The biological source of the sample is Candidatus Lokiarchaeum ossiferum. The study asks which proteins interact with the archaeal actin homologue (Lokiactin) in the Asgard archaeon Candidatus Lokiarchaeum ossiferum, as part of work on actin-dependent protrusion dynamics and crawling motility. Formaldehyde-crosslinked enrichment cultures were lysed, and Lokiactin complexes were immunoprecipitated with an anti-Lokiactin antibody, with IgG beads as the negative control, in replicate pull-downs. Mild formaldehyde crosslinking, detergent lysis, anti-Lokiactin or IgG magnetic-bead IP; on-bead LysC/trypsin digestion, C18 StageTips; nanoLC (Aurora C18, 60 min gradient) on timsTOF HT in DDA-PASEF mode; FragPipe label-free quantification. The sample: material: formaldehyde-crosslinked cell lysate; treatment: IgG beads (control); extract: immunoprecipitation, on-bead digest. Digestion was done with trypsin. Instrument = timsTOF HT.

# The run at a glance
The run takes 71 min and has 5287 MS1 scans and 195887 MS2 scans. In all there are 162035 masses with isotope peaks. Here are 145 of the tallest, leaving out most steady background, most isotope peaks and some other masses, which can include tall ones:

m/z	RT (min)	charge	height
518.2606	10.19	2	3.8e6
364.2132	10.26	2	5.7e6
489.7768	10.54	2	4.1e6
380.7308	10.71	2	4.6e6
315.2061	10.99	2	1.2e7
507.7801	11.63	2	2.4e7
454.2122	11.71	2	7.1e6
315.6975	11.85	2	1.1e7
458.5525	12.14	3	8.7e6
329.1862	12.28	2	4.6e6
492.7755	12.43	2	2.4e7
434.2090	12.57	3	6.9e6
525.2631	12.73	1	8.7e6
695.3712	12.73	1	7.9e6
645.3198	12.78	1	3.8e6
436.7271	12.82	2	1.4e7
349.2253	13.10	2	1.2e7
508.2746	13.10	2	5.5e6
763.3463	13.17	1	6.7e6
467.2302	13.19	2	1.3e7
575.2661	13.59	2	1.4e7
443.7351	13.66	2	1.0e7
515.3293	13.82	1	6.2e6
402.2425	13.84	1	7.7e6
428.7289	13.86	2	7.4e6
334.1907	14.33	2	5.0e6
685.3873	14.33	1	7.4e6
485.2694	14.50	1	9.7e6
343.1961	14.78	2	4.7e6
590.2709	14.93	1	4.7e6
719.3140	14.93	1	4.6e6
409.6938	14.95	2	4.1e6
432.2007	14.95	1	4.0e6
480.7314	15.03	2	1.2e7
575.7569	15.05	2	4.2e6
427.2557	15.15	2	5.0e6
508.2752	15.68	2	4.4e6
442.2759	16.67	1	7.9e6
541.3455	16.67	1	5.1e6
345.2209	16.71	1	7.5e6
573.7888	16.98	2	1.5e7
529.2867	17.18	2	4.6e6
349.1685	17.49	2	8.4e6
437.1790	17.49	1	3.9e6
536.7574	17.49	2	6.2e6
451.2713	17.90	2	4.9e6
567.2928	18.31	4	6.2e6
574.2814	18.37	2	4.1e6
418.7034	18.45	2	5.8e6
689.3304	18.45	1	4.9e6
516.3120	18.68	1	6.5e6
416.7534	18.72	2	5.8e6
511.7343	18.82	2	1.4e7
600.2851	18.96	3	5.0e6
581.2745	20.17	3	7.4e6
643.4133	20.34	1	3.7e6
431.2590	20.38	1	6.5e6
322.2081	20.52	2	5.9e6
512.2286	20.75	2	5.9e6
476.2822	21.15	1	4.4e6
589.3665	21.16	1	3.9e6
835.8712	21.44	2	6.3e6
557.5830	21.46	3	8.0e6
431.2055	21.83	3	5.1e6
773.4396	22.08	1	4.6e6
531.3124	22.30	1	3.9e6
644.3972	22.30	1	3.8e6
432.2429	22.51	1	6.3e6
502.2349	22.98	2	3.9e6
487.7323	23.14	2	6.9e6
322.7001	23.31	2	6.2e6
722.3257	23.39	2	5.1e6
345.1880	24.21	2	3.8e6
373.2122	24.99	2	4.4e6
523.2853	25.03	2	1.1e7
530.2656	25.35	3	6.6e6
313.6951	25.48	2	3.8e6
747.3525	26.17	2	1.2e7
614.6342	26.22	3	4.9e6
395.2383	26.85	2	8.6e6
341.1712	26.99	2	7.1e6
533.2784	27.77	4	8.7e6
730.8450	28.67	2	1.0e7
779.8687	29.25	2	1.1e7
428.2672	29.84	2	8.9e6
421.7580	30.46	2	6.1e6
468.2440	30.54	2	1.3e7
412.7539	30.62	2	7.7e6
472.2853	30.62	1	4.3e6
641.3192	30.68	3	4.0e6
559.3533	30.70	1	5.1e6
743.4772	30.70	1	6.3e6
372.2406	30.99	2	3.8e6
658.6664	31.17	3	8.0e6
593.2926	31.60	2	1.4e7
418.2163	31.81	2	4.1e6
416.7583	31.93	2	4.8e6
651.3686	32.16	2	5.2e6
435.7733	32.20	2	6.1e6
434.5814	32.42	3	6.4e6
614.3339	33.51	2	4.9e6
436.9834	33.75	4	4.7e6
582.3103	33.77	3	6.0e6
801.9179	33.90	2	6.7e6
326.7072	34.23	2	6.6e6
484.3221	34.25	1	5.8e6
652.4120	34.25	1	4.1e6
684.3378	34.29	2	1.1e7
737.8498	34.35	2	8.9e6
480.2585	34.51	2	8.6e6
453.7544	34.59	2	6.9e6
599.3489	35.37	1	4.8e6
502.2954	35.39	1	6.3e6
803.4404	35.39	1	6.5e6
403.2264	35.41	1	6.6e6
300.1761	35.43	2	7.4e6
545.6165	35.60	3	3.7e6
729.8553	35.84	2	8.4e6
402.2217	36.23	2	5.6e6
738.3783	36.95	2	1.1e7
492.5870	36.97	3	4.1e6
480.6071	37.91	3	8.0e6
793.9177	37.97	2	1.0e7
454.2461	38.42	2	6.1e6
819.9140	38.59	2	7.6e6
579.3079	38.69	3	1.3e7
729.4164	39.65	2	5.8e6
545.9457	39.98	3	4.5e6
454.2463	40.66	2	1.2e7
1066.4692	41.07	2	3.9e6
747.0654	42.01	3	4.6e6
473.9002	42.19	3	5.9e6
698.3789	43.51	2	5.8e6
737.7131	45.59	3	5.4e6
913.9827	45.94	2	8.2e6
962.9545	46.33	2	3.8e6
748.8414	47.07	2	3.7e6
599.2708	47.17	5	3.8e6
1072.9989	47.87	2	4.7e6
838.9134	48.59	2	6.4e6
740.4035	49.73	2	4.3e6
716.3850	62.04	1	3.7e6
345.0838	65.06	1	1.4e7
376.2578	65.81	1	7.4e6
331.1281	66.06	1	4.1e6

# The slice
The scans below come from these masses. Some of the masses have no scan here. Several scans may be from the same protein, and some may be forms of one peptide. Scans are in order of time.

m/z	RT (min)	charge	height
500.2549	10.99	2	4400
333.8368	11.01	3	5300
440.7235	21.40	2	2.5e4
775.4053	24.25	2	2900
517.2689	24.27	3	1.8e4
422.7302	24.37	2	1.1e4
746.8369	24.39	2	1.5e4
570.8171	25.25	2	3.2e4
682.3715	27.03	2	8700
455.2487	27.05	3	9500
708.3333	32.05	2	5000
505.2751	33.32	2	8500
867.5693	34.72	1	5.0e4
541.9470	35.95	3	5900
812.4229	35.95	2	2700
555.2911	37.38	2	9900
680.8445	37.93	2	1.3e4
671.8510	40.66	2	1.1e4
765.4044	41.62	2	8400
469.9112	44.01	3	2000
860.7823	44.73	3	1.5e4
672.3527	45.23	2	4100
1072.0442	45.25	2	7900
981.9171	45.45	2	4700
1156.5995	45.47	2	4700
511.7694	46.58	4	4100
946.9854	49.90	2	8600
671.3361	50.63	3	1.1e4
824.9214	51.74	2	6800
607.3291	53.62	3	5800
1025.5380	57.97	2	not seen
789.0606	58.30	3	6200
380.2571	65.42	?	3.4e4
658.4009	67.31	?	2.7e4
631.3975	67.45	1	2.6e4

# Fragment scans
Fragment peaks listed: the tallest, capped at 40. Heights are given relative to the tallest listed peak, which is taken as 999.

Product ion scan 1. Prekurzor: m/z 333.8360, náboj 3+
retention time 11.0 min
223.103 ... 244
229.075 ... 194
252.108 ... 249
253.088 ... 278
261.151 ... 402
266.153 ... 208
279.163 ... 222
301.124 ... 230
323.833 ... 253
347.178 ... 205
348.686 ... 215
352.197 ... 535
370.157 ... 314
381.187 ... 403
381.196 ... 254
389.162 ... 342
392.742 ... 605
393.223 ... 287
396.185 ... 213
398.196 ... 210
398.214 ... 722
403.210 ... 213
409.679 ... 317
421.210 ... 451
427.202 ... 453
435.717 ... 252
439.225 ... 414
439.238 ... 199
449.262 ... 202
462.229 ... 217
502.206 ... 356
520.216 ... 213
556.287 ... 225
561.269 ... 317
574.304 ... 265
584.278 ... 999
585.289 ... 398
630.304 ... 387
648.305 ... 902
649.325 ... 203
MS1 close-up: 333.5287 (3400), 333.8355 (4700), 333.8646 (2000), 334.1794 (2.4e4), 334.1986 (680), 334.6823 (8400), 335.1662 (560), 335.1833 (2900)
Putative peptide: HTISYHNK (0.99)
Protein: Gfo/Idh/MocA-like oxidoreductase N-terminal domain-containing protein (NEF87_004344, A0ABY6I026)
Fragment assignments:
- 261.151: y2
- 398.214: y3
- 561.269: y4
- 648.305: y5
- 381.196: y6++
- 352.197: b3
- 439.225: b4
- 427.202: b7++
- 381.187: y3-NH3
- 630.304: y5-H2O
- 421.210: b4-H2O
- 584.278: b5-H2O
- 252.108: int(HN)

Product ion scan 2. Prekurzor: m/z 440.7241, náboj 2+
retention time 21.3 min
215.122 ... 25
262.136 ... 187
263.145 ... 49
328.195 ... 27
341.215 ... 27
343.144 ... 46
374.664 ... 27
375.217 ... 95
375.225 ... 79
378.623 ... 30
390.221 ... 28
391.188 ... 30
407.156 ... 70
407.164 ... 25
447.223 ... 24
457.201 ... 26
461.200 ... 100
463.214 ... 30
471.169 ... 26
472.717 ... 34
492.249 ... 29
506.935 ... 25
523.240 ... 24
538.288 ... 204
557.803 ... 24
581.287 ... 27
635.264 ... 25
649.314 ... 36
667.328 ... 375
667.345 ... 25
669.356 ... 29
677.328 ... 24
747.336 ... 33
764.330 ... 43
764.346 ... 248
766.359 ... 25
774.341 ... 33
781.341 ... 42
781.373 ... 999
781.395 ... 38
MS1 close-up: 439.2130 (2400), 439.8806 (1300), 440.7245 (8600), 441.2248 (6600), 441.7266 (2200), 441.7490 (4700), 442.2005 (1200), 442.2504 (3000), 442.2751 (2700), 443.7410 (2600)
Putative peptide: VNEYLDK (0.99)
Protein: Uncharacterized protein (NEF87_001187, A0ABY6HR78)
Fragment assignments:
- 262.136: y2
- 375.225: y3
- 538.288: y4
- 667.328: y5
- 781.373: y6
- 391.188: y6++
- 649.314: y5-H2O
- 764.346: y6-NH3
- 407.156: int(NEY)

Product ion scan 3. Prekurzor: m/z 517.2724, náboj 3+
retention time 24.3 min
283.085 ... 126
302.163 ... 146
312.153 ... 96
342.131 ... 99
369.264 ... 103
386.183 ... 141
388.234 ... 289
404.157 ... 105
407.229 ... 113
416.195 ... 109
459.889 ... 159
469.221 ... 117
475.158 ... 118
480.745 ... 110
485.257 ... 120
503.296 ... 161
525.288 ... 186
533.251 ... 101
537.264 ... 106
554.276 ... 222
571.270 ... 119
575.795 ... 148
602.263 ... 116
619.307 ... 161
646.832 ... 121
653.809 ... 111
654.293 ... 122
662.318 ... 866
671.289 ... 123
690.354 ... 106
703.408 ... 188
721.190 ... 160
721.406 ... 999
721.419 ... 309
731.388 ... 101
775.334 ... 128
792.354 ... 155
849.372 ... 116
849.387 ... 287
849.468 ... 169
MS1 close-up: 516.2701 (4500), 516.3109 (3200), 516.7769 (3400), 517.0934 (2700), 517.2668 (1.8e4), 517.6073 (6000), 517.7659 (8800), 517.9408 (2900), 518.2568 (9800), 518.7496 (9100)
Putative peptide: IISEEEQPVHGGVR (0.90)
Protein: Cupin type-2 domain-containing protein (NEF87_003375, A0ABY6HUJ4)
Fragment assignments:
- 388.234: y4
- 525.288: y5
- 721.406: y7
- 849.468: y8
- 554.276: y10++
- 662.318: y12++
- 480.745: y9-H2O++
- 653.809: y12-NH3++

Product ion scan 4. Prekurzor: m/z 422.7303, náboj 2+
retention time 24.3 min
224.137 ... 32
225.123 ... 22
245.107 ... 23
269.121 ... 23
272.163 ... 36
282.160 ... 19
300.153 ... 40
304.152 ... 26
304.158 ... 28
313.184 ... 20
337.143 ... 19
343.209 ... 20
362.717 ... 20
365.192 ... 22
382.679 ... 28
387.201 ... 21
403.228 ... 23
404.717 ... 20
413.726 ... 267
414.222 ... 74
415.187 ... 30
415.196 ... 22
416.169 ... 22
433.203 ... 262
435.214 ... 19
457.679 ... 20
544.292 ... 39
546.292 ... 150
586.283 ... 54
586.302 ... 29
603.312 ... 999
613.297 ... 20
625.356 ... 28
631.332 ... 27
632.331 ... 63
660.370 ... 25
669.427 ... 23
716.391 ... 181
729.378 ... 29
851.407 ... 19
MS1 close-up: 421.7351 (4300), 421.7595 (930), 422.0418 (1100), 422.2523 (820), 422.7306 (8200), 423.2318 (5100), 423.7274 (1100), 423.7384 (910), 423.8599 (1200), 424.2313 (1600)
Putative peptide: QIGLEER (0.99)
Protein: ABC transporter ATP-binding protein (NEF87_000986, A0ABY6HQ73)
Fragment assignments:
- 304.158: y2
- 433.203: y3
- 546.292: y4
- 603.312: y5
- 716.391: y6
- 415.196: y3-H2O
- 586.283: y5-NH3
- 224.137: b2-H2O
- 225.123: b2-NH3
- 413.726: precursor-H2O++
- 414.222: precursor-NH3++
- 300.153: int(GLE)

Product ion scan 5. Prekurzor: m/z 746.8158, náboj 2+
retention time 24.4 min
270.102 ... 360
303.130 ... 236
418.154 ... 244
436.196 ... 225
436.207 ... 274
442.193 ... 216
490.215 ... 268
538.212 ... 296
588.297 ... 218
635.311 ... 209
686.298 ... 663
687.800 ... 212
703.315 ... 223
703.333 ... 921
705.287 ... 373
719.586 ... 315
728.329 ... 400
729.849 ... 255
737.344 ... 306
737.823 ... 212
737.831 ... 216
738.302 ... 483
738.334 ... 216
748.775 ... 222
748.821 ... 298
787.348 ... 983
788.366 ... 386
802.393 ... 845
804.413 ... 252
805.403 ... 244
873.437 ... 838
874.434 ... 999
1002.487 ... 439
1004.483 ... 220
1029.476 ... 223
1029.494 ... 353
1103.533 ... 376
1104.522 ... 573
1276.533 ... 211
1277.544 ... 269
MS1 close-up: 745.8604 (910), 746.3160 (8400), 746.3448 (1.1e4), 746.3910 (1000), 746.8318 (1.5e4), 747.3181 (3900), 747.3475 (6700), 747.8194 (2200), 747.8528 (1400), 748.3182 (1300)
Putative peptide: TNSC[Carbamidomethyl]ELTSYSDSK isolated at M+1 (0.99)
Protein: Gfo/Idh/MocA-like oxidoreductase N-terminal domain-containing protein (NEF87_004344, A0ABY6I026)
Fragment assignments:
- 436.207: y4
- 686.298: y6
- 787.348: y7
- 1029.476: y9
- 1276.533: y11
- 303.130: b3
- 705.287: b6
- 1277.544: y11 M+1

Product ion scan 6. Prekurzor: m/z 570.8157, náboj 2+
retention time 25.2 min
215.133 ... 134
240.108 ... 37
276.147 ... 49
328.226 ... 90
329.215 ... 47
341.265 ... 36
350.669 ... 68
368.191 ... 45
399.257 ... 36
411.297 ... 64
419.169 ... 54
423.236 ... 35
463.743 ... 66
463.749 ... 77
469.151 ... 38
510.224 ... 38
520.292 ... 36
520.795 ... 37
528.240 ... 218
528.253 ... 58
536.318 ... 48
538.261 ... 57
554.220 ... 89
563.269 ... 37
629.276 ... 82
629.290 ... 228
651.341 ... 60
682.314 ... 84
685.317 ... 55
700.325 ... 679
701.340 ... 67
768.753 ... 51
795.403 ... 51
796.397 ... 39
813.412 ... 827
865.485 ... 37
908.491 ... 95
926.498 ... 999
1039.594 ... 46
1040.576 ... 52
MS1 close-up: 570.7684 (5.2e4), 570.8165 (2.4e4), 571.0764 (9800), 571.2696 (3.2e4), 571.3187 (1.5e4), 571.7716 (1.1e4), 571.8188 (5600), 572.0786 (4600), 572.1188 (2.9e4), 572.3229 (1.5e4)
Putative peptide: TIILATHDEK (0.99)
Protein: ABC transporter ATP-binding protein (NEF87_000986, A0ABY6HQ73)
Fragment assignments:
- 528.240: y4
- 629.290: y5
- 700.325: y6
- 350.669: y6++
- 813.412: y7
- 926.498: y8
- 463.749: y8++
- 1039.594: y9
- 520.292: y9++
- 328.226: b3
- 865.485: b8
- 510.224: y4-H2O
- 682.314: y6-H2O
- 795.403: y7-H2O
- 796.397: y7-NH3
- 908.491: y8-H2O
- 411.297: int(IILA)
- 423.236: int(LATH)
- 520.795: y9++ M+1

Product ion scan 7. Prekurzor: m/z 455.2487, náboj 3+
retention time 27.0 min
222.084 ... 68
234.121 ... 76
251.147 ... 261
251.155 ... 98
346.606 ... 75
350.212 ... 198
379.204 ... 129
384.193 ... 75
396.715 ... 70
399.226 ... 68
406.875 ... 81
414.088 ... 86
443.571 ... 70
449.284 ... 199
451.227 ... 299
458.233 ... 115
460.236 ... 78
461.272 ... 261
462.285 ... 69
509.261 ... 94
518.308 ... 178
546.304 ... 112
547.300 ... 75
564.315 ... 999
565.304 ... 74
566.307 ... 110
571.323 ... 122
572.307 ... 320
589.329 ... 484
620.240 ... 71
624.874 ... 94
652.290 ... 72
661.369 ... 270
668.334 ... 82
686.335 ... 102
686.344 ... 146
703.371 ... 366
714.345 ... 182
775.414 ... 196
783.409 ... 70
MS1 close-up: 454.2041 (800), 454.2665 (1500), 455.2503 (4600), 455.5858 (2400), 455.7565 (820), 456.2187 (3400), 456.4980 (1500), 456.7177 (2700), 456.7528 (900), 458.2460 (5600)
Putative peptide: IHVVDPNQNSLK (0.99)
Protein: Gfo/Idh/MocA-like oxidoreductase N-terminal domain-containing protein (NEF87_004344, A0ABY6I026)
Fragment assignments:
- 461.272: y4
- 589.329: y5
- 703.371: y6
- 458.233: y8++
- 251.147: b2
- 350.212: b3
- 449.284: b4
- 564.315: b5
- 661.369: b6
- 775.414: b7
- 509.261: b9++
- 571.323: y5-H2O
- 572.307: y5-NH3
- 686.344: y6-NH3
- 783.409: y7-NH3
- 546.304: b5-H2O
- 379.204: b7-H2O++
- 451.227: int(HVVD)

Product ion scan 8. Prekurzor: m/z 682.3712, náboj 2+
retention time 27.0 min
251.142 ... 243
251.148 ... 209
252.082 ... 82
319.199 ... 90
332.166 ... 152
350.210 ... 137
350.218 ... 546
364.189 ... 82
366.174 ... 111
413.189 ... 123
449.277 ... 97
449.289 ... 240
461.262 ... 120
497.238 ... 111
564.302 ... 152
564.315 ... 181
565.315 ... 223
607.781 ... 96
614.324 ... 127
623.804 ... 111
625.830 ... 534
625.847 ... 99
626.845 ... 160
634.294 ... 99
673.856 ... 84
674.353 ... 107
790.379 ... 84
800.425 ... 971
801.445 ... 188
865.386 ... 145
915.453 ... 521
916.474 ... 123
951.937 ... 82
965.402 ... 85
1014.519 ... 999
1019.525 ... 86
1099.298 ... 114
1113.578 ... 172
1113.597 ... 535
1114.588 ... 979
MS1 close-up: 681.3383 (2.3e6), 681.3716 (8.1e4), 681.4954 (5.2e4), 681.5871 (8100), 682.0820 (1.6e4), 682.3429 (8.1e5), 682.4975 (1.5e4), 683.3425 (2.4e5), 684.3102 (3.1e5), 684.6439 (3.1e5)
The same neutral mass as scan 7, at another charge and at about the same time. Recurring here: that scan's b2, b3, b4 and b5.
Putative peptide: IHVVDPNQNSLK (0.90)
Protein: Gfo/Idh/MocA-like oxidoreductase N-terminal domain-containing protein (NEF87_004344, A0ABY6I026)
Fragment assignments:
- 800.425: y7
- 915.453: y8
- 1014.519: y9
- 1113.597: y10
- 625.830: y11++
- 251.148: b2
- 350.218: b3
- 449.289: b4
- 564.315: b5
- 673.856: precursor-NH3++
- 674.353: precursor-NH3++ M+1

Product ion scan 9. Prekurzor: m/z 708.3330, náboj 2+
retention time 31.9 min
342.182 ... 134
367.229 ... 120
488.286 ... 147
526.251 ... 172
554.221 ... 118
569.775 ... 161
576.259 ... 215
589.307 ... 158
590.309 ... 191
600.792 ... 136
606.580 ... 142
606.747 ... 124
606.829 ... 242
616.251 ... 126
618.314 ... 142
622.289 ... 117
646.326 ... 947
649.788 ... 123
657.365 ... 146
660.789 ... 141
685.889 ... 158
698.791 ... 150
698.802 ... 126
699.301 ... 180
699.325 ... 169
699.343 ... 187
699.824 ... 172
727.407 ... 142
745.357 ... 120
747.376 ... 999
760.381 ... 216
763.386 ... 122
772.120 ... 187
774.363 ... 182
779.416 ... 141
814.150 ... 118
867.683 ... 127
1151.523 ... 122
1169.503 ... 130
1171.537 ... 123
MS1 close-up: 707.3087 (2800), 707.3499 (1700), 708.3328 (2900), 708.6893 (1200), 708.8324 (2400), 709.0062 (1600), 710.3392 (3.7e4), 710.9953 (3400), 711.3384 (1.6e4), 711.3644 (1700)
Putative peptide: unknown

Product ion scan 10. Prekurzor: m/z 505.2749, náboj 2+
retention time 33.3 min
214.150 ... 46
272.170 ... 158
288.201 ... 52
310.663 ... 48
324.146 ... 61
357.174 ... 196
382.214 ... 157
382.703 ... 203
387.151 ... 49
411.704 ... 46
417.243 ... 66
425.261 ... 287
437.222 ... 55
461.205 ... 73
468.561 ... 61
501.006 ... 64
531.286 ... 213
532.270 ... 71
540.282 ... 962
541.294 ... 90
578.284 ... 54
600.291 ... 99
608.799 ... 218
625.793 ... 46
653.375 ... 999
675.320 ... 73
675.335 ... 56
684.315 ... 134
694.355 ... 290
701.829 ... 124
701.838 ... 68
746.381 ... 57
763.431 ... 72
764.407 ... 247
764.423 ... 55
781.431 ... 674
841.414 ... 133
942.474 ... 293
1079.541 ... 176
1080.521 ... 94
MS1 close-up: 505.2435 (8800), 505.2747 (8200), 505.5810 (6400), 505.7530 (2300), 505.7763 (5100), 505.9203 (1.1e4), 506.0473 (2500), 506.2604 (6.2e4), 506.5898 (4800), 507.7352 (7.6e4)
Putative peptide: DLQIDLHR (0.98)
Protein: Roadblock/LAMTOR2 domain-containing protein (NEF87_002744, A0ABY6HV72)
Fragment assignments:
- 425.261: y3
- 540.282: y4
- 653.375: y5
- 781.431: y6
- 357.174: b3
- 763.431: y6-H2O
- 764.407: y6-NH3
- 382.214: y6-H2O++
- 382.703: y6-NH3++

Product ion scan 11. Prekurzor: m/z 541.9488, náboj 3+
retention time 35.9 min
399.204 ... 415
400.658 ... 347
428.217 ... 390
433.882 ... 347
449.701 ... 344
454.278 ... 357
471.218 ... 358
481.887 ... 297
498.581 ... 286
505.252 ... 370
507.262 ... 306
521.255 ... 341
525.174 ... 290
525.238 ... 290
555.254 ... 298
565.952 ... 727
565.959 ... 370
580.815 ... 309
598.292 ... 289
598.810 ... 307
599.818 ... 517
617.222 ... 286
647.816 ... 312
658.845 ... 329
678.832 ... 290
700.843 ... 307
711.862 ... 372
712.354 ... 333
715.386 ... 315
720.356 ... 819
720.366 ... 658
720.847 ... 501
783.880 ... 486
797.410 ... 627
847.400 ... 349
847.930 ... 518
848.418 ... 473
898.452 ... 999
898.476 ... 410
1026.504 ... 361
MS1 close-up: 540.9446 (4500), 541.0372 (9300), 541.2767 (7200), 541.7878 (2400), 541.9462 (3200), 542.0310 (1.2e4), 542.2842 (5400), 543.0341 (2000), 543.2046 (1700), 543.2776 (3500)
Putative peptide: AINEGLQTDIDHAVK (0.90)
Protein: 3-hydroxypropionyl-coenzyme A dehydratase (NEF87_002967, A0ABY6HT37)
Fragment assignments:
- 454.278: y4
- 797.410: y7
- 399.204: y7++
- 898.452: y8
- 1026.504: y9
- 598.810: y11++
- 720.356: y13++
- 428.217: b4
- 505.252: y9-NH3++

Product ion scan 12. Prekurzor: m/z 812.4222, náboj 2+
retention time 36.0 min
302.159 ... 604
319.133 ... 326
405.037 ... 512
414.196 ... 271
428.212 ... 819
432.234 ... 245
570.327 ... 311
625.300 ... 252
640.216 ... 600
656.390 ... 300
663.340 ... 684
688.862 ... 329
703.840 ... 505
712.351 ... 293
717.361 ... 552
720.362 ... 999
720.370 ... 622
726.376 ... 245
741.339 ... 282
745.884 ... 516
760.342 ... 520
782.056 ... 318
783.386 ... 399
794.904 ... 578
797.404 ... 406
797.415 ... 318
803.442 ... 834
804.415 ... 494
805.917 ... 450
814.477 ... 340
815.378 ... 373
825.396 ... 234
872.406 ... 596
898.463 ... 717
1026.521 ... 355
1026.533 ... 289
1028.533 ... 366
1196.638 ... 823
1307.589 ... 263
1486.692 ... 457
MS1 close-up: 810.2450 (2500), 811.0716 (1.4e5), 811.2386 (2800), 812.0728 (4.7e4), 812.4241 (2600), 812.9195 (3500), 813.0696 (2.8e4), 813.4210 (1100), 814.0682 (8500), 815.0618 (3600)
Same neutral mass as scan 11, in a different charge state and at about the same time. The peaks in common include scan 11's b4, y7, y8, y9 and y13++.
Putative peptide: AINEGLQTDIDHAVK (0.90)
Protein: 3-hydroxypropionyl-coenzyme A dehydratase (NEF87_002967, A0ABY6HT37)
Fragment assignments:
- 797.415: y7
- 898.463: y8
- 1026.521: y9
- 1196.638: y11
- 663.340: y12++
- 720.362: y13++
- 428.212: b4
- 726.376: b7
- 414.196: int(INEG)

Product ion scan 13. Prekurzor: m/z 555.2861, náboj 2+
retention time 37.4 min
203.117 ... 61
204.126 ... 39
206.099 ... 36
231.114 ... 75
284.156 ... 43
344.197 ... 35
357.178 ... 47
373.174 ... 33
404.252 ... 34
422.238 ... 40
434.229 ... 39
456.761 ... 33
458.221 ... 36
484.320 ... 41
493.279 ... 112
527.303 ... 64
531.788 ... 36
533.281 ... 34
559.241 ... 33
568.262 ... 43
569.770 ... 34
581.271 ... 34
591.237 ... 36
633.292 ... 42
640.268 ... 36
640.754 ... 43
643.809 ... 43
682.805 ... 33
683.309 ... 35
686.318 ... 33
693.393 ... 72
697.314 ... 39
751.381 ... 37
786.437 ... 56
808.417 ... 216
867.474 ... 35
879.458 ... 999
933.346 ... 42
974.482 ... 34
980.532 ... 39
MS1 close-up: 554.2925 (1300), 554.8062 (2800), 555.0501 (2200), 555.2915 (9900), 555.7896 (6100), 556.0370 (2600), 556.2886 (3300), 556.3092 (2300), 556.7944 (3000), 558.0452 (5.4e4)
Putative peptide: MVADTVAAFGK (0.99)
Protein: L-rhamnose 1-dehydrogenase (NADP(+)) (NEF87_002425, A0ABY6HRK1)
Fragment assignments:
- 422.238: y4
- 493.279: y5
- 693.393: y7
- 808.417: y8
- 879.458: y9
- 231.114: b2

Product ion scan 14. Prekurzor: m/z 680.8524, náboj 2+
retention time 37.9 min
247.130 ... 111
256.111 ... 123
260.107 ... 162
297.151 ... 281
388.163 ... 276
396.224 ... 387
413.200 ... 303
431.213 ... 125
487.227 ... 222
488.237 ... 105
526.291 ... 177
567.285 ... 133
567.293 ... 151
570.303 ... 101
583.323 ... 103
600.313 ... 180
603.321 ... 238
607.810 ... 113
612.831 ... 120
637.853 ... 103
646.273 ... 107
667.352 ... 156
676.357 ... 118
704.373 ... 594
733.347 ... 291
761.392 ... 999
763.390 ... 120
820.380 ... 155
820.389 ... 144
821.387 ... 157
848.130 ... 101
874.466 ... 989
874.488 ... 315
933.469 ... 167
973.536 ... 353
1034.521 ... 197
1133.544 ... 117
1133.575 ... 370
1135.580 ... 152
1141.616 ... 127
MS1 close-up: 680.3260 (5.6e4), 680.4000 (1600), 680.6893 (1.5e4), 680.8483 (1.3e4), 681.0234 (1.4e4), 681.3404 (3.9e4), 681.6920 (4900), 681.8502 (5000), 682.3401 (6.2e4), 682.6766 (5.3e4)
Putative peptide: NIC[Carbamidomethyl]VIGTGNLGSR (0.99)
Protein: Gfo/Idh/MocA-like oxidoreductase N-terminal domain-containing protein (NEF87_004344, A0ABY6I026)
Fragment assignments:
- 603.321: y6
- 704.373: y7
- 761.392: y8
- 874.466: y9
- 973.536: y10
- 1133.575: y11
- 567.293: y11++
- 388.163: b3
- 487.227: b4
- 600.313: b5
- 260.107: int(C[Carbamidomethyl]V)

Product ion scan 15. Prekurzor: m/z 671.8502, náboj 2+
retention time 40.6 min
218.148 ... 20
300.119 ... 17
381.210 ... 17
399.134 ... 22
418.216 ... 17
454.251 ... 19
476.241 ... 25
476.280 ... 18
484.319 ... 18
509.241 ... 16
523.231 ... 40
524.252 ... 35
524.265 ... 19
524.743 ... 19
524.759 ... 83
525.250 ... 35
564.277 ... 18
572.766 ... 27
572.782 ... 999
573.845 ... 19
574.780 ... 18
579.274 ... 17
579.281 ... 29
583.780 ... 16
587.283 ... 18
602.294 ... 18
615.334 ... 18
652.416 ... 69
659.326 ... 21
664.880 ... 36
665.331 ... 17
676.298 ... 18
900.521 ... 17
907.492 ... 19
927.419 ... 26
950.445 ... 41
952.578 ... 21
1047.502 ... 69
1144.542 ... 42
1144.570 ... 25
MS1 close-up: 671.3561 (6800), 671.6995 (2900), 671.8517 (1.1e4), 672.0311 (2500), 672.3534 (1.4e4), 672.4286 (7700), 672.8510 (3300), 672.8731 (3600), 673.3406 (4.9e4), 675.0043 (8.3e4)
Putative peptide: VVPPEELMETAK (0.90)
Protein: 3-hydroxypropionyl-coenzyme A dehydratase (NEF87_002967, A0ABY6HT37)
Fragment assignments:
- 218.148: y2
- 579.281: y5
- 950.445: y8
- 1047.502: y9
- 524.252: y9++
- 1144.542: y10
- 572.782: y10++
- 564.277: y10-NH3++

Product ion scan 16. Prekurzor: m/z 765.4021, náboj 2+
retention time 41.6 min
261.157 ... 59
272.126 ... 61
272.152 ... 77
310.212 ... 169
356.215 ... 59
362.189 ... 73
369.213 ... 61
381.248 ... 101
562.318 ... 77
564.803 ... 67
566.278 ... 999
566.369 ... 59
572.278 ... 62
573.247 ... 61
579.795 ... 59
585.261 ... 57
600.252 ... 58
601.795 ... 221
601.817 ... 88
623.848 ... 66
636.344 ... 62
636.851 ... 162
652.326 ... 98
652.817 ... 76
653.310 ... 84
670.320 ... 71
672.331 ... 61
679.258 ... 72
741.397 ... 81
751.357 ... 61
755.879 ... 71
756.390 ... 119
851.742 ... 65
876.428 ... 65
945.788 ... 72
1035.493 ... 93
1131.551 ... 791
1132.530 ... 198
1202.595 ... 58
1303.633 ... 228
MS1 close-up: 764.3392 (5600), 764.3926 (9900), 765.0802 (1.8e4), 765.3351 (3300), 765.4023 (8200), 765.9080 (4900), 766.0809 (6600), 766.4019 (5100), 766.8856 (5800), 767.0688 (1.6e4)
Putative peptide: IITAPGTLEGGDVMR (0.90)
Protein: N(G),N(G)-dimethylarginine dimethylaminohydrolase (NEF87_001307, A0ABY6HRK3)
Fragment assignments:
- 876.428: y8
- 1131.551: y11
- 566.278: y11++
- 1202.595: y12
- 601.795: y12++
- 1303.633: y13
- 652.326: y13++
- 310.212: b3-H2O
- 381.248: b4-H2O
- 756.390: precursor-H2O++
- 272.126: int(GDV)
- 369.213: int(PGTL)

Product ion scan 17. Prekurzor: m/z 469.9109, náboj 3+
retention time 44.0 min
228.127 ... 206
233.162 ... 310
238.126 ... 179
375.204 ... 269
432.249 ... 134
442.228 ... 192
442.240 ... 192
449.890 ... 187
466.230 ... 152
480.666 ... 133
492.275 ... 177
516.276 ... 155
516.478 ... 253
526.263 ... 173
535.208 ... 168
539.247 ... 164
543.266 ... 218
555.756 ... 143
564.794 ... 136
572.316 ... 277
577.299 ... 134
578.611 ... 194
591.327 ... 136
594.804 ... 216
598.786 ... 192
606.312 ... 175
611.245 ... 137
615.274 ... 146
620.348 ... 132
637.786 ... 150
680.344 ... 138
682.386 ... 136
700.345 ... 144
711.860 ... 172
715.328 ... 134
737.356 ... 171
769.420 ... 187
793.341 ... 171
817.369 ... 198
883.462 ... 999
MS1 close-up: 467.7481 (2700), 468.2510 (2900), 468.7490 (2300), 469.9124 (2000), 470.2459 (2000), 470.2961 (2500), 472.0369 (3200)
Putative peptide: YTFLNSHDILGK (0.90)
Protein: Uncharacterized protein (NEF87_001128, A0ABY6HMV5)
Fragment assignments:
- 682.386: y6
- 769.420: y7
- 883.462: y8
- 442.240: y8++
- 572.316: y10++
- 375.204: int(FLN)

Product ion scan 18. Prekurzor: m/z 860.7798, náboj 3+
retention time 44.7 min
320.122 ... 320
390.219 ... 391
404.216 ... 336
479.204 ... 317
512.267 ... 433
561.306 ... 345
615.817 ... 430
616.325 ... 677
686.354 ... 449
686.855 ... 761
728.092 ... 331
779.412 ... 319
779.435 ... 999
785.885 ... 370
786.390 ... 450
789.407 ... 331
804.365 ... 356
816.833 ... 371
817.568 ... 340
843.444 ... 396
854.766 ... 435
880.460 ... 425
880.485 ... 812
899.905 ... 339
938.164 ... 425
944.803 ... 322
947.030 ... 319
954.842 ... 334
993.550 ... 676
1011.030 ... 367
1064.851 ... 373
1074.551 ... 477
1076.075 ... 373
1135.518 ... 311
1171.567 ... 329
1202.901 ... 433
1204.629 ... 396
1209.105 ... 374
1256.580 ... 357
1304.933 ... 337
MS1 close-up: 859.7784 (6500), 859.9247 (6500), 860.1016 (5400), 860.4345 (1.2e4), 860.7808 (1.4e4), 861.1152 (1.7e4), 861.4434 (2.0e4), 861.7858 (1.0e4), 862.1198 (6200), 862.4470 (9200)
Putative peptide: not identified

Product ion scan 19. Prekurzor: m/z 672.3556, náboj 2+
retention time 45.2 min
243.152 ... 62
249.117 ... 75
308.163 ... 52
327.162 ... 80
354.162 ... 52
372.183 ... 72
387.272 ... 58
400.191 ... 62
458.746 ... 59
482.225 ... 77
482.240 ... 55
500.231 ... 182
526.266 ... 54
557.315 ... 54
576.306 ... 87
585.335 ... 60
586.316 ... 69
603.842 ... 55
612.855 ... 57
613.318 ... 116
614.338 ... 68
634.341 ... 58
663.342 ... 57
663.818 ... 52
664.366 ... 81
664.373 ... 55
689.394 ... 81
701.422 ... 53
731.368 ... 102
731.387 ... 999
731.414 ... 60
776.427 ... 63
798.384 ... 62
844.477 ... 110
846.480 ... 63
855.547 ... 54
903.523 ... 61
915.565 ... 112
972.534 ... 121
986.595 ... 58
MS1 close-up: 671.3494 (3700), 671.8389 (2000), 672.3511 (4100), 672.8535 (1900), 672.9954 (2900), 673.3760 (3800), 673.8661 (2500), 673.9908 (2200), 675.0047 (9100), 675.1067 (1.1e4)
Putative peptide: EEIQIPMGSAIR (0.90)
Protein: Cupin type-2 domain-containing protein (NEF87_003375, A0ABY6HUJ4)
Fragment assignments:
- 634.341: y6
- 731.387: y7
- 844.477: y8
- 972.534: y9
- 372.183: b3
- 500.231: b4
- 613.318: b5
- 354.162: b3-H2O
- 482.225: b4-H2O
- 663.342: precursor-H2O++

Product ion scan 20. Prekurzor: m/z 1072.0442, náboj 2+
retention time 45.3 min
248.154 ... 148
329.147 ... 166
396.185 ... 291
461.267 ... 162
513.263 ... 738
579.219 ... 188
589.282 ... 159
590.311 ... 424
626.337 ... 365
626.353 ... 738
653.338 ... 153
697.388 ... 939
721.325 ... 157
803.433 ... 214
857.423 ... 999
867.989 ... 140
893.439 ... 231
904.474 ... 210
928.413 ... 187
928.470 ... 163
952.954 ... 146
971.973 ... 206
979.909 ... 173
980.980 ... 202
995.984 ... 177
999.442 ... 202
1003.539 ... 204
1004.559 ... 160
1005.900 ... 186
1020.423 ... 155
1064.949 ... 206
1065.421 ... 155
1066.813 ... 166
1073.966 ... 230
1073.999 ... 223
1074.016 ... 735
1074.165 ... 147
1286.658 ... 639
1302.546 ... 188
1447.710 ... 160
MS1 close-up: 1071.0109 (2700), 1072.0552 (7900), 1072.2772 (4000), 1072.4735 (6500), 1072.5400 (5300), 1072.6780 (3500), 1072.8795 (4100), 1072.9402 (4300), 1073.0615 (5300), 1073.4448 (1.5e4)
Putative peptide: ALGGDVIAC[Carbamidomethyl]PADVTNVEQVSK (0.90)
Protein: L-rhamnose 1-dehydrogenase (NADP(+)) (NEF87_002425, A0ABY6HRK1)
Fragment assignments:
- 461.267: y4
- 590.311: y5
- 803.433: y7
- 904.474: y8
- 1003.539: y9
- 1286.658: y12
- 513.263: b6
- 626.353: b7
- 697.388: b8
- 857.423: b9
- 396.185: b5-H2O
- 329.147: int(GGDV)

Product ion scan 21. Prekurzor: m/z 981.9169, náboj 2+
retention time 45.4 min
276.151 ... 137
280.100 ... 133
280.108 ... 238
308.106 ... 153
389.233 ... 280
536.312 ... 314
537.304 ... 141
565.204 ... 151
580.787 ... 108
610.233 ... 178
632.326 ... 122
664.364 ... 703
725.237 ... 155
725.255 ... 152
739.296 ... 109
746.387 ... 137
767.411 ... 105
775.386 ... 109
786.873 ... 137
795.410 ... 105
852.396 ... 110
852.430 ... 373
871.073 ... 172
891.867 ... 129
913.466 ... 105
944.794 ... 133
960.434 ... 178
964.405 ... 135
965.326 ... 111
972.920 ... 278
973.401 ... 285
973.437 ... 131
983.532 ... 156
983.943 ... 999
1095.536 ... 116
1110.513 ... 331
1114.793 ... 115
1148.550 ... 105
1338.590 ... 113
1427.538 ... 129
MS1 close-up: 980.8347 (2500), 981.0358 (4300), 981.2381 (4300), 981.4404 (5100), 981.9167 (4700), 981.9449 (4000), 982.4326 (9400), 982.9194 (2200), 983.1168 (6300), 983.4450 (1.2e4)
Putative peptide: C[Carbamidomethyl]FSTNDQEEGMGAFLEK (0.99)
Protein: 3-hydroxypropionyl-coenzyme A dehydratase (NEF87_002967, A0ABY6HT37)
Fragment assignments:
- 276.151: y2
- 389.233: y3
- 536.312: y4
- 664.364: y6
- 795.410: y7
- 852.430: y8
- 1110.513: y10
- 308.106: b2
- 610.233: b5
- 725.255: b6
- 1427.538: b13
- 965.326: b8-NH3
- 280.108: a2
- 972.920: precursor-H2O++
- 973.401: precursor-NH3++

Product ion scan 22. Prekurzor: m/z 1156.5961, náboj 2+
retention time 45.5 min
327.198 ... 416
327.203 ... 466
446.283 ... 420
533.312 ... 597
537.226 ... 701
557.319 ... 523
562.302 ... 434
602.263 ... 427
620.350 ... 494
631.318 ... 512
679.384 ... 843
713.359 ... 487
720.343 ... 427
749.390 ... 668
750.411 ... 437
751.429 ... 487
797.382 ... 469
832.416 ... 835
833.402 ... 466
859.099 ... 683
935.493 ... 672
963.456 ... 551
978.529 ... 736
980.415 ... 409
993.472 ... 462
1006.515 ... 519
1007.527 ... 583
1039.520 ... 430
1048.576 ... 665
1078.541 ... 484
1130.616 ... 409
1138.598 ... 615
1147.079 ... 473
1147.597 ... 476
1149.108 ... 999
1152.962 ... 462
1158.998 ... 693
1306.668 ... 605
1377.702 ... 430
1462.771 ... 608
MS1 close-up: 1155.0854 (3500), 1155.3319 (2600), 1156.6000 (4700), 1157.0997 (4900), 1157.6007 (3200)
Putative peptide: IVNFSSTTGVSGNIGQANYAIAK (0.90)
Protein: L-rhamnose 1-dehydrogenase (NADP(+)) (NEF87_002425, A0ABY6HRK1)
Fragment assignments:
- 679.384: y6
- 750.411: y7
- 935.493: y9
- 1048.576: y10
- 1306.668: y13
- 1462.771: y15
- 327.203: b3
- 749.390: b7
- 1006.515: b10
- 1377.702: b14
- 631.318: b6-NH3
- 832.416: b8-H2O
- 833.402: b8-NH3
- 978.529: a10
- 1147.597: precursor-H2O++
- 1007.527: b10 M+1

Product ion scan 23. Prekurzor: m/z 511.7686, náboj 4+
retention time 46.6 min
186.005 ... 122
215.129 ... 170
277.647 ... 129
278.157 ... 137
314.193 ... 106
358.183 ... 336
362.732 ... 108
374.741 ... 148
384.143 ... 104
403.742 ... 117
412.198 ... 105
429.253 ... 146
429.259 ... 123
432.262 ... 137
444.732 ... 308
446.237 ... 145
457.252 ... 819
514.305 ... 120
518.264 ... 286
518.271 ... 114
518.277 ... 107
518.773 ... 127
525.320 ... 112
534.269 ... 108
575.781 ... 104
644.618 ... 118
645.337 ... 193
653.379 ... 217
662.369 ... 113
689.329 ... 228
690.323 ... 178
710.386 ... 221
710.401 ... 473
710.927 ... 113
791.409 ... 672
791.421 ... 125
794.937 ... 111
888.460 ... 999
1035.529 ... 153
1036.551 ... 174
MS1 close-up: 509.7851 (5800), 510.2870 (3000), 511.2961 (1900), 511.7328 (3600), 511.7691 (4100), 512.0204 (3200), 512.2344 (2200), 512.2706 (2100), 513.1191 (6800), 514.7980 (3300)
Putative peptide: SNRVPVGLADFPEMVERK (0.99)
Protein: S-adenosylmethionine synthase (NEF87_002542, A0ABY6HTQ9)
Fragment assignments:
- 432.262: y3
- 662.369: y5
- 791.409: y6
- 888.460: y7
- 444.732: y7++
- 1035.529: y8
- 518.271: y8++
- 575.781: y9++
- 358.183: b3
- 457.252: b4
- 653.379: b6
- 710.401: b7
- 514.305: y4-NH3
- 645.337: y5-NH3
- 429.259: a4
- 518.773: y8++ M+1

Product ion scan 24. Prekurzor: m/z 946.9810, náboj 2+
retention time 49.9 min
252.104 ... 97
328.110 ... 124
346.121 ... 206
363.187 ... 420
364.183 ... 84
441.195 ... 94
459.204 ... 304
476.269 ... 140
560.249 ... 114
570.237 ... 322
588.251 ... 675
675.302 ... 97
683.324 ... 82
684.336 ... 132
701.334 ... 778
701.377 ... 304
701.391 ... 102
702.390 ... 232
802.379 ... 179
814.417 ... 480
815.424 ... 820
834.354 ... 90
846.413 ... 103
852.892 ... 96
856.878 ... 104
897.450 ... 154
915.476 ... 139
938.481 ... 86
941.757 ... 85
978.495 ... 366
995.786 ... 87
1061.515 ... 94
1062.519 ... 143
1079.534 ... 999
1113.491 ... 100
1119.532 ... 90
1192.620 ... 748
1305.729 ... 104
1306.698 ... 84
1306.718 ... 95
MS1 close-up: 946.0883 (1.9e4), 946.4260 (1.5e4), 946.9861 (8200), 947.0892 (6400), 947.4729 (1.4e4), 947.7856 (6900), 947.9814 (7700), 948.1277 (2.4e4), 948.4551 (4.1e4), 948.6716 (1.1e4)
Putative peptide: ESELEILTYNPQISEK (0.99)
Protein: Gfo/Idh/MocA-like oxidoreductase N-terminal domain-containing protein (NEF87_004344, A0ABY6I026)
Fragment assignments:
- 363.187: y3
- 476.269: y4
- 701.377: y6
- 815.424: y7
- 978.495: y8
- 1079.534: y9
- 1192.620: y10
- 346.121: b3
- 459.204: b4
- 588.251: b5
- 701.334: b6
- 814.417: b7
- 915.476: b8
- 1061.515: y9-H2O
- 1062.519: y9-NH3
- 328.110: b3-H2O
- 441.195: b4-H2O
- 570.237: b5-H2O
- 683.324: b6-H2O
- 897.450: b8-H2O

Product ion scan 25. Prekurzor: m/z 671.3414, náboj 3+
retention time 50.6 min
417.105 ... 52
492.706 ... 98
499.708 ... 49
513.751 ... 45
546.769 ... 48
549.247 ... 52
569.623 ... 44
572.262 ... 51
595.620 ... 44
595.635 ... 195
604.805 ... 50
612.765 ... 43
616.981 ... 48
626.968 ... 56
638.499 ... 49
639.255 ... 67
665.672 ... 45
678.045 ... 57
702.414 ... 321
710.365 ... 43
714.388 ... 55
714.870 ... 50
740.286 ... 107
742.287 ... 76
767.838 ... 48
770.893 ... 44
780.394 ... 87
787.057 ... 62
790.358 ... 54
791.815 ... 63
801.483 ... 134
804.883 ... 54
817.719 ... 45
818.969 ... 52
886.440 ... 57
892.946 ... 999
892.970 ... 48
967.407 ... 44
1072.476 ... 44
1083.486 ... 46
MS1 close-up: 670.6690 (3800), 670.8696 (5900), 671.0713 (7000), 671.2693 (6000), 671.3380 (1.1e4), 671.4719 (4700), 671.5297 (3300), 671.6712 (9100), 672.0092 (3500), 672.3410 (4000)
Putative peptide: NIPEMHMNPFVSAQGIVK (0.90)
Protein: ABC transporter ATP-binding protein (NEF87_000986, A0ABY6HQ73)
Fragment assignments:
- 702.414: y7
- 801.483: y8
- 892.946: y16++
- 595.635: y16+++
- 967.407: b8
- 770.893: y14-H2O++
- 790.358: b14-NH3++
- 665.672: precursor-NH3+++
- 740.286: int(PEMHMN)

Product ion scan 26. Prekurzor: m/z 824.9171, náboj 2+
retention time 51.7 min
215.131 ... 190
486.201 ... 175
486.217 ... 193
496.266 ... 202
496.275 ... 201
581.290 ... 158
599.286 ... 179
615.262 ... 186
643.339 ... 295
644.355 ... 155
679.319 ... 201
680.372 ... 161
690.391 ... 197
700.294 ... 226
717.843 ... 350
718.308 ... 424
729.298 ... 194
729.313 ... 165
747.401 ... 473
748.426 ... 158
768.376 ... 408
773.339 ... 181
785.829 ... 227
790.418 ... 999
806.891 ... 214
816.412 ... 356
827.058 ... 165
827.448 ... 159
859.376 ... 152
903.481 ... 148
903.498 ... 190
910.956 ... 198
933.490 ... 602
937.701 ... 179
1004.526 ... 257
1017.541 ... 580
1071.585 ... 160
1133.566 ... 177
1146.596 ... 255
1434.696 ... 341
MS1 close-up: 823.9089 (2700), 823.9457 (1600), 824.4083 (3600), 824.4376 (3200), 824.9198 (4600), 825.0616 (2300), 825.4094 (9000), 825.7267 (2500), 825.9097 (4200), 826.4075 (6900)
Putative peptide: ITSSNENLFFSYVK (0.99)
Protein: N-acetyltransferase domain-containing protein (NEF87_004942, A0ABY6I0K9)
Fragment assignments:
- 496.275: y4
- 643.339: y5
- 790.418: y6
- 903.498: y7
- 1017.541: y8
- 1146.596: y9
- 1434.696: y12
- 717.843: y12++
- 768.376: y13++
- 486.217: b5-NH3
- 615.262: b6-NH3
- 729.298: b7-NH3
- 816.412: precursor-NH3++

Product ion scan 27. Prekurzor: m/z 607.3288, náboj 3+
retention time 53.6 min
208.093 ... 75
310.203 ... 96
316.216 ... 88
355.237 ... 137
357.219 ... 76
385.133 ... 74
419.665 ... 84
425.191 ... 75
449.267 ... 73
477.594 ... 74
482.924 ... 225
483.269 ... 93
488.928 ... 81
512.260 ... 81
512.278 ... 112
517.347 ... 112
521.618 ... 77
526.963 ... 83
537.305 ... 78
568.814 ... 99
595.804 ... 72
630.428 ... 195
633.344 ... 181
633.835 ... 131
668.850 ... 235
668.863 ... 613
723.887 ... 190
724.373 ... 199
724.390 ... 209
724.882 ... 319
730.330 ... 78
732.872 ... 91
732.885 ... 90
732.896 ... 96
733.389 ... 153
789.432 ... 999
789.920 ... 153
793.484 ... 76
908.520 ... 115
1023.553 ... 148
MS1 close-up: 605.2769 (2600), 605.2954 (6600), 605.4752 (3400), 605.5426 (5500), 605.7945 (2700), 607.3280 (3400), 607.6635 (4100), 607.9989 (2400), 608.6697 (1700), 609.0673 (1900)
Putative peptide: EILQAELDDYLTLRK (0.99)
Protein: S-adenosylmethionine synthase (NEF87_002542, A0ABY6HTQ9)
Fragment assignments:
- 517.347: y4
- 630.428: y5
- 793.484: y6
- 908.520: y7
- 1023.553: y8
- 512.278: y8++
- 568.814: y9++
- 633.344: y10++
- 668.863: y11++
- 732.885: y12++
- 488.928: y12+++
- 789.432: y13++
- 723.887: y12-H2O++
- 724.373: y12-NH3++
- 537.305: b5-H2O
- 355.237: int(ILQ)
- 724.390: y12-H2O++ M+1
- 733.389: y12++ M+1

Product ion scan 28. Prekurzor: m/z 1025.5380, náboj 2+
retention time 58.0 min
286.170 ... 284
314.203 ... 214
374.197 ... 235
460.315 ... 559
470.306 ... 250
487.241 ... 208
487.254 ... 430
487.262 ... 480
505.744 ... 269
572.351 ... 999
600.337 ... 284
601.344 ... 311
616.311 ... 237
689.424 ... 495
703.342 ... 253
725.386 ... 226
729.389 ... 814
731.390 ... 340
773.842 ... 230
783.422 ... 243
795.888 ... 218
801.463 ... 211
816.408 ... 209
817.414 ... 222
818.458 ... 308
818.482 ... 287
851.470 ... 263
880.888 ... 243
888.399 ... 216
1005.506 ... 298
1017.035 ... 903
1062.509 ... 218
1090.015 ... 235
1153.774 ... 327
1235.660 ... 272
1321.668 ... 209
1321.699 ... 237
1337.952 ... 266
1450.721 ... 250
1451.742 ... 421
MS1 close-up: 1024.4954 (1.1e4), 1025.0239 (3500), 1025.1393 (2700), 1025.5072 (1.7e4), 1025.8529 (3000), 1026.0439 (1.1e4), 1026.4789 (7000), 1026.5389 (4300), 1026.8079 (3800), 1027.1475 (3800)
Putative peptide: MLELLESSTDLEGTALVTK (0.90)
Protein: Roadblock/LAMTOR2 domain-containing protein (NEF87_002744, A0ABY6HV72)
Fragment assignments:
- 460.315: y4
- 689.424: y7
- 818.458: y8
- 1321.699: y13
- 1450.721: y14
- 487.262: b4
- 600.337: b5
- 729.389: b6
- 816.408: b7
- 572.351: a5
- 1017.035: precursor-NH3++

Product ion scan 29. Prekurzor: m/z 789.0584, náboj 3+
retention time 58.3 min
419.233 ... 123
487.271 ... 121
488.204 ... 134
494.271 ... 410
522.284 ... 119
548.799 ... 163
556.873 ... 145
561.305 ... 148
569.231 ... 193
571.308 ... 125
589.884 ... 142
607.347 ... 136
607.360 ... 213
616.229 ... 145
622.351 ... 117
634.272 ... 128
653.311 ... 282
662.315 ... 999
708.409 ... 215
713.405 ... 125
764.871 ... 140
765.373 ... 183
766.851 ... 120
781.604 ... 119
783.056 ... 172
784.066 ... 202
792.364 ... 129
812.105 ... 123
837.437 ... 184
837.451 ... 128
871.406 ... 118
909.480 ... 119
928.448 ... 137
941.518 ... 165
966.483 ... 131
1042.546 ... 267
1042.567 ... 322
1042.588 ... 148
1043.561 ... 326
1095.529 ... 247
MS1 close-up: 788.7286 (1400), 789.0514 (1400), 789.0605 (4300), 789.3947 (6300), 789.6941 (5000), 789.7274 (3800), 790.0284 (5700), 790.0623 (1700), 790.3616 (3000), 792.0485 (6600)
Putative peptide: VYLSHIDITPMEEETLATFR (0.90)
Protein: ABC transporter ATP-binding protein (NEF87_000986, A0ABY6HQ73)
Fragment assignments:
- 494.271: y4
- 607.360: y5
- 708.409: y6
- 837.451: y7
- 419.233: y7++
- 966.483: y8
- 1095.529: y9
- 662.315: y11++
- 713.405: b6
- 941.518: b8
- 1042.567: b9
- 764.871: b13++
- 653.311: y11-H2O++
- 561.305: b10-H2O++
- 783.056: precursor-H2O+++
- 616.229: int(PMEEE)
- 765.373: b13++ M+1

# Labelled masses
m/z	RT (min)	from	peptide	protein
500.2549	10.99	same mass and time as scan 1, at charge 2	HTISYHNK	Gfo/Idh/MocA-like oxidoreductase N-terminal domain-containing protein (A0ABY6I026)
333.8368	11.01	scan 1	HTISYHNK	Gfo/Idh/MocA-like oxidoreductase N-terminal domain-containing protein (A0ABY6I026)
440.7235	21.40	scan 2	VNEYLDK	Uncharacterized protein (A0ABY6HR78)
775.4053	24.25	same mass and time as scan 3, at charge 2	IISEEEQPVHGGVR	Cupin type-2 domain-containing protein (A0ABY6HUJ4)
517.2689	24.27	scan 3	IISEEEQPVHGGVR	Cupin type-2 domain-containing protein (A0ABY6HUJ4)
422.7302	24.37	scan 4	QIGLEER	ABC transporter ATP-binding protein (A0ABY6HQ73)
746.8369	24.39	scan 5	TNSC[Carbamidomethyl]ELTSYSDSK isolated at M+1	Gfo/Idh/MocA-like oxidoreductase N-terminal domain-containing protein (A0ABY6I026)
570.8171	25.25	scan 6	TIILATHDEK	ABC transporter ATP-binding protein (A0ABY6HQ73)
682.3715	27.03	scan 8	IHVVDPNQNSLK	Gfo/Idh/MocA-like oxidoreductase N-terminal domain-containing protein (A0ABY6I026)
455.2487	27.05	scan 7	IHVVDPNQNSLK	Gfo/Idh/MocA-like oxidoreductase N-terminal domain-containing protein (A0ABY6I026)
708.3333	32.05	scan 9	unlabelled	-
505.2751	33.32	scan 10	DLQIDLHR	Roadblock/LAMTOR2 domain-containing protein (A0ABY6HV72)
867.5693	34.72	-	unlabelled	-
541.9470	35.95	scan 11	AINEGLQTDIDHAVK	3-hydroxypropionyl-coenzyme A dehydratase (A0ABY6HT37)
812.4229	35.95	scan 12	AINEGLQTDIDHAVK	3-hydroxypropionyl-coenzyme A dehydratase (A0ABY6HT37)
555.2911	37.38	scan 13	MVADTVAAFGK	L-rhamnose 1-dehydrogenase (NADP(+)) (A0ABY6HRK1)
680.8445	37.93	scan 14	NIC[Carbamidomethyl]VIGTGNLGSR	Gfo/Idh/MocA-like oxidoreductase N-terminal domain-containing protein (A0ABY6I026)
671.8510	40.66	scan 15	VVPPEELMETAK	3-hydroxypropionyl-coenzyme A dehydratase (A0ABY6HT37)
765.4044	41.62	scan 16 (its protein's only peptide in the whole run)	IITAPGTLEGGDVMR	N(G),N(G)-dimethylarginine dimethylaminohydrolase (A0ABY6HRK3) (rests on one peptide)
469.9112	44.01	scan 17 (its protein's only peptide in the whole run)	YTFLNSHDILGK	Uncharacterized protein (A0ABY6HMV5) (rests on one peptide)
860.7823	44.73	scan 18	unlabelled	-
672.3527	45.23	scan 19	EEIQIPMGSAIR	Cupin type-2 domain-containing protein (A0ABY6HUJ4)
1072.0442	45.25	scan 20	ALGGDVIAC[Carbamidomethyl]PADVTNVEQVSK	L-rhamnose 1-dehydrogenase (NADP(+)) (A0ABY6HRK1)
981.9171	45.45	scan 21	C[Carbamidomethyl]FSTNDQEEGMGAFLEK	3-hydroxypropionyl-coenzyme A dehydratase (A0ABY6HT37)
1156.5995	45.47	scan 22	IVNFSSTTGVSGNIGQANYAIAK	L-rhamnose 1-dehydrogenase (NADP(+)) (A0ABY6HRK1)
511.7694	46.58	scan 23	SNRVPVGLADFPEMVERK	S-adenosylmethionine synthase (A0ABY6HTQ9)
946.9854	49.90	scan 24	ESELEILTYNPQISEK	Gfo/Idh/MocA-like oxidoreductase N-terminal domain-containing protein (A0ABY6I026)
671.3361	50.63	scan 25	NIPEMHMNPFVSAQGIVK	ABC transporter ATP-binding protein (A0ABY6HQ73)
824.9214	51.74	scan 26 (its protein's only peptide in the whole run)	ITSSNENLFFSYVK	N-acetyltransferase domain-containing protein (A0ABY6I0K9) (rests on one peptide)
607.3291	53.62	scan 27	EILQAELDDYLTLRK	S-adenosylmethionine synthase (A0ABY6HTQ9)
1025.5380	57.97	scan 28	MLELLESSTDLEGTALVTK	Roadblock/LAMTOR2 domain-containing protein (A0ABY6HV72)
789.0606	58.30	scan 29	VYLSHIDITPMEEETLATFR	ABC transporter ATP-binding protein (A0ABY6HQ73)
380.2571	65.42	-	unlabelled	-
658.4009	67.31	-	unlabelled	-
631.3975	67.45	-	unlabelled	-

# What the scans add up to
- Scans 1, 5, 7, 8, 14 and 24: 5 peptides of Gfo/Idh/MocA-like oxidoreductase N-terminal domain-containing protein (NEF87_004344, A0ABY6I026). These scans cover residues 4-16, 30-41, 57-64, 245-260 and 285-297 of its 325 residues.
- Scans 3 and 19: 2 peptides of Cupin type-2 domain-containing protein (NEF87_003375, A0ABY6HUJ4). These scans cover residues 3-16 and 63-74 of its 109 residues.
- Scans 4, 6, 25 and 29: 4 peptides of ABC transporter ATP-binding protein (NEF87_000986, A0ABY6HQ73). These scans cover residues 18-35, 88-107, 154-160 and 219-228 of its 278 residues.
- Scans 10 and 28: 2 peptides of Roadblock/LAMTOR2 domain-containing protein (NEF87_002744, A0ABY6HV72). These scans cover residues 12-38 of its 141 residues.
- Scans 11, 12, 15 and 21: 3 peptides of 3-hydroxypropionyl-coenzyme A dehydratase (NEF87_002967, A0ABY6HT37). These scans cover residues 181-192, 212-226 and 235-251 of its 259 residues.
- Scans 13, 20 and 22: 3 peptides of L-rhamnose 1-dehydrogenase (NADP(+)) (NEF87_002425, A0ABY6HRK1). These scans cover residues 53-84 and 142-164 of its 263 residues.
- Scans 23 and 27: 2 peptides of S-adenosylmethionine synthase (NEF87_002542, A0ABY6HTQ9). These scans cover residues 7-24 and 384-398 of its 408 residues.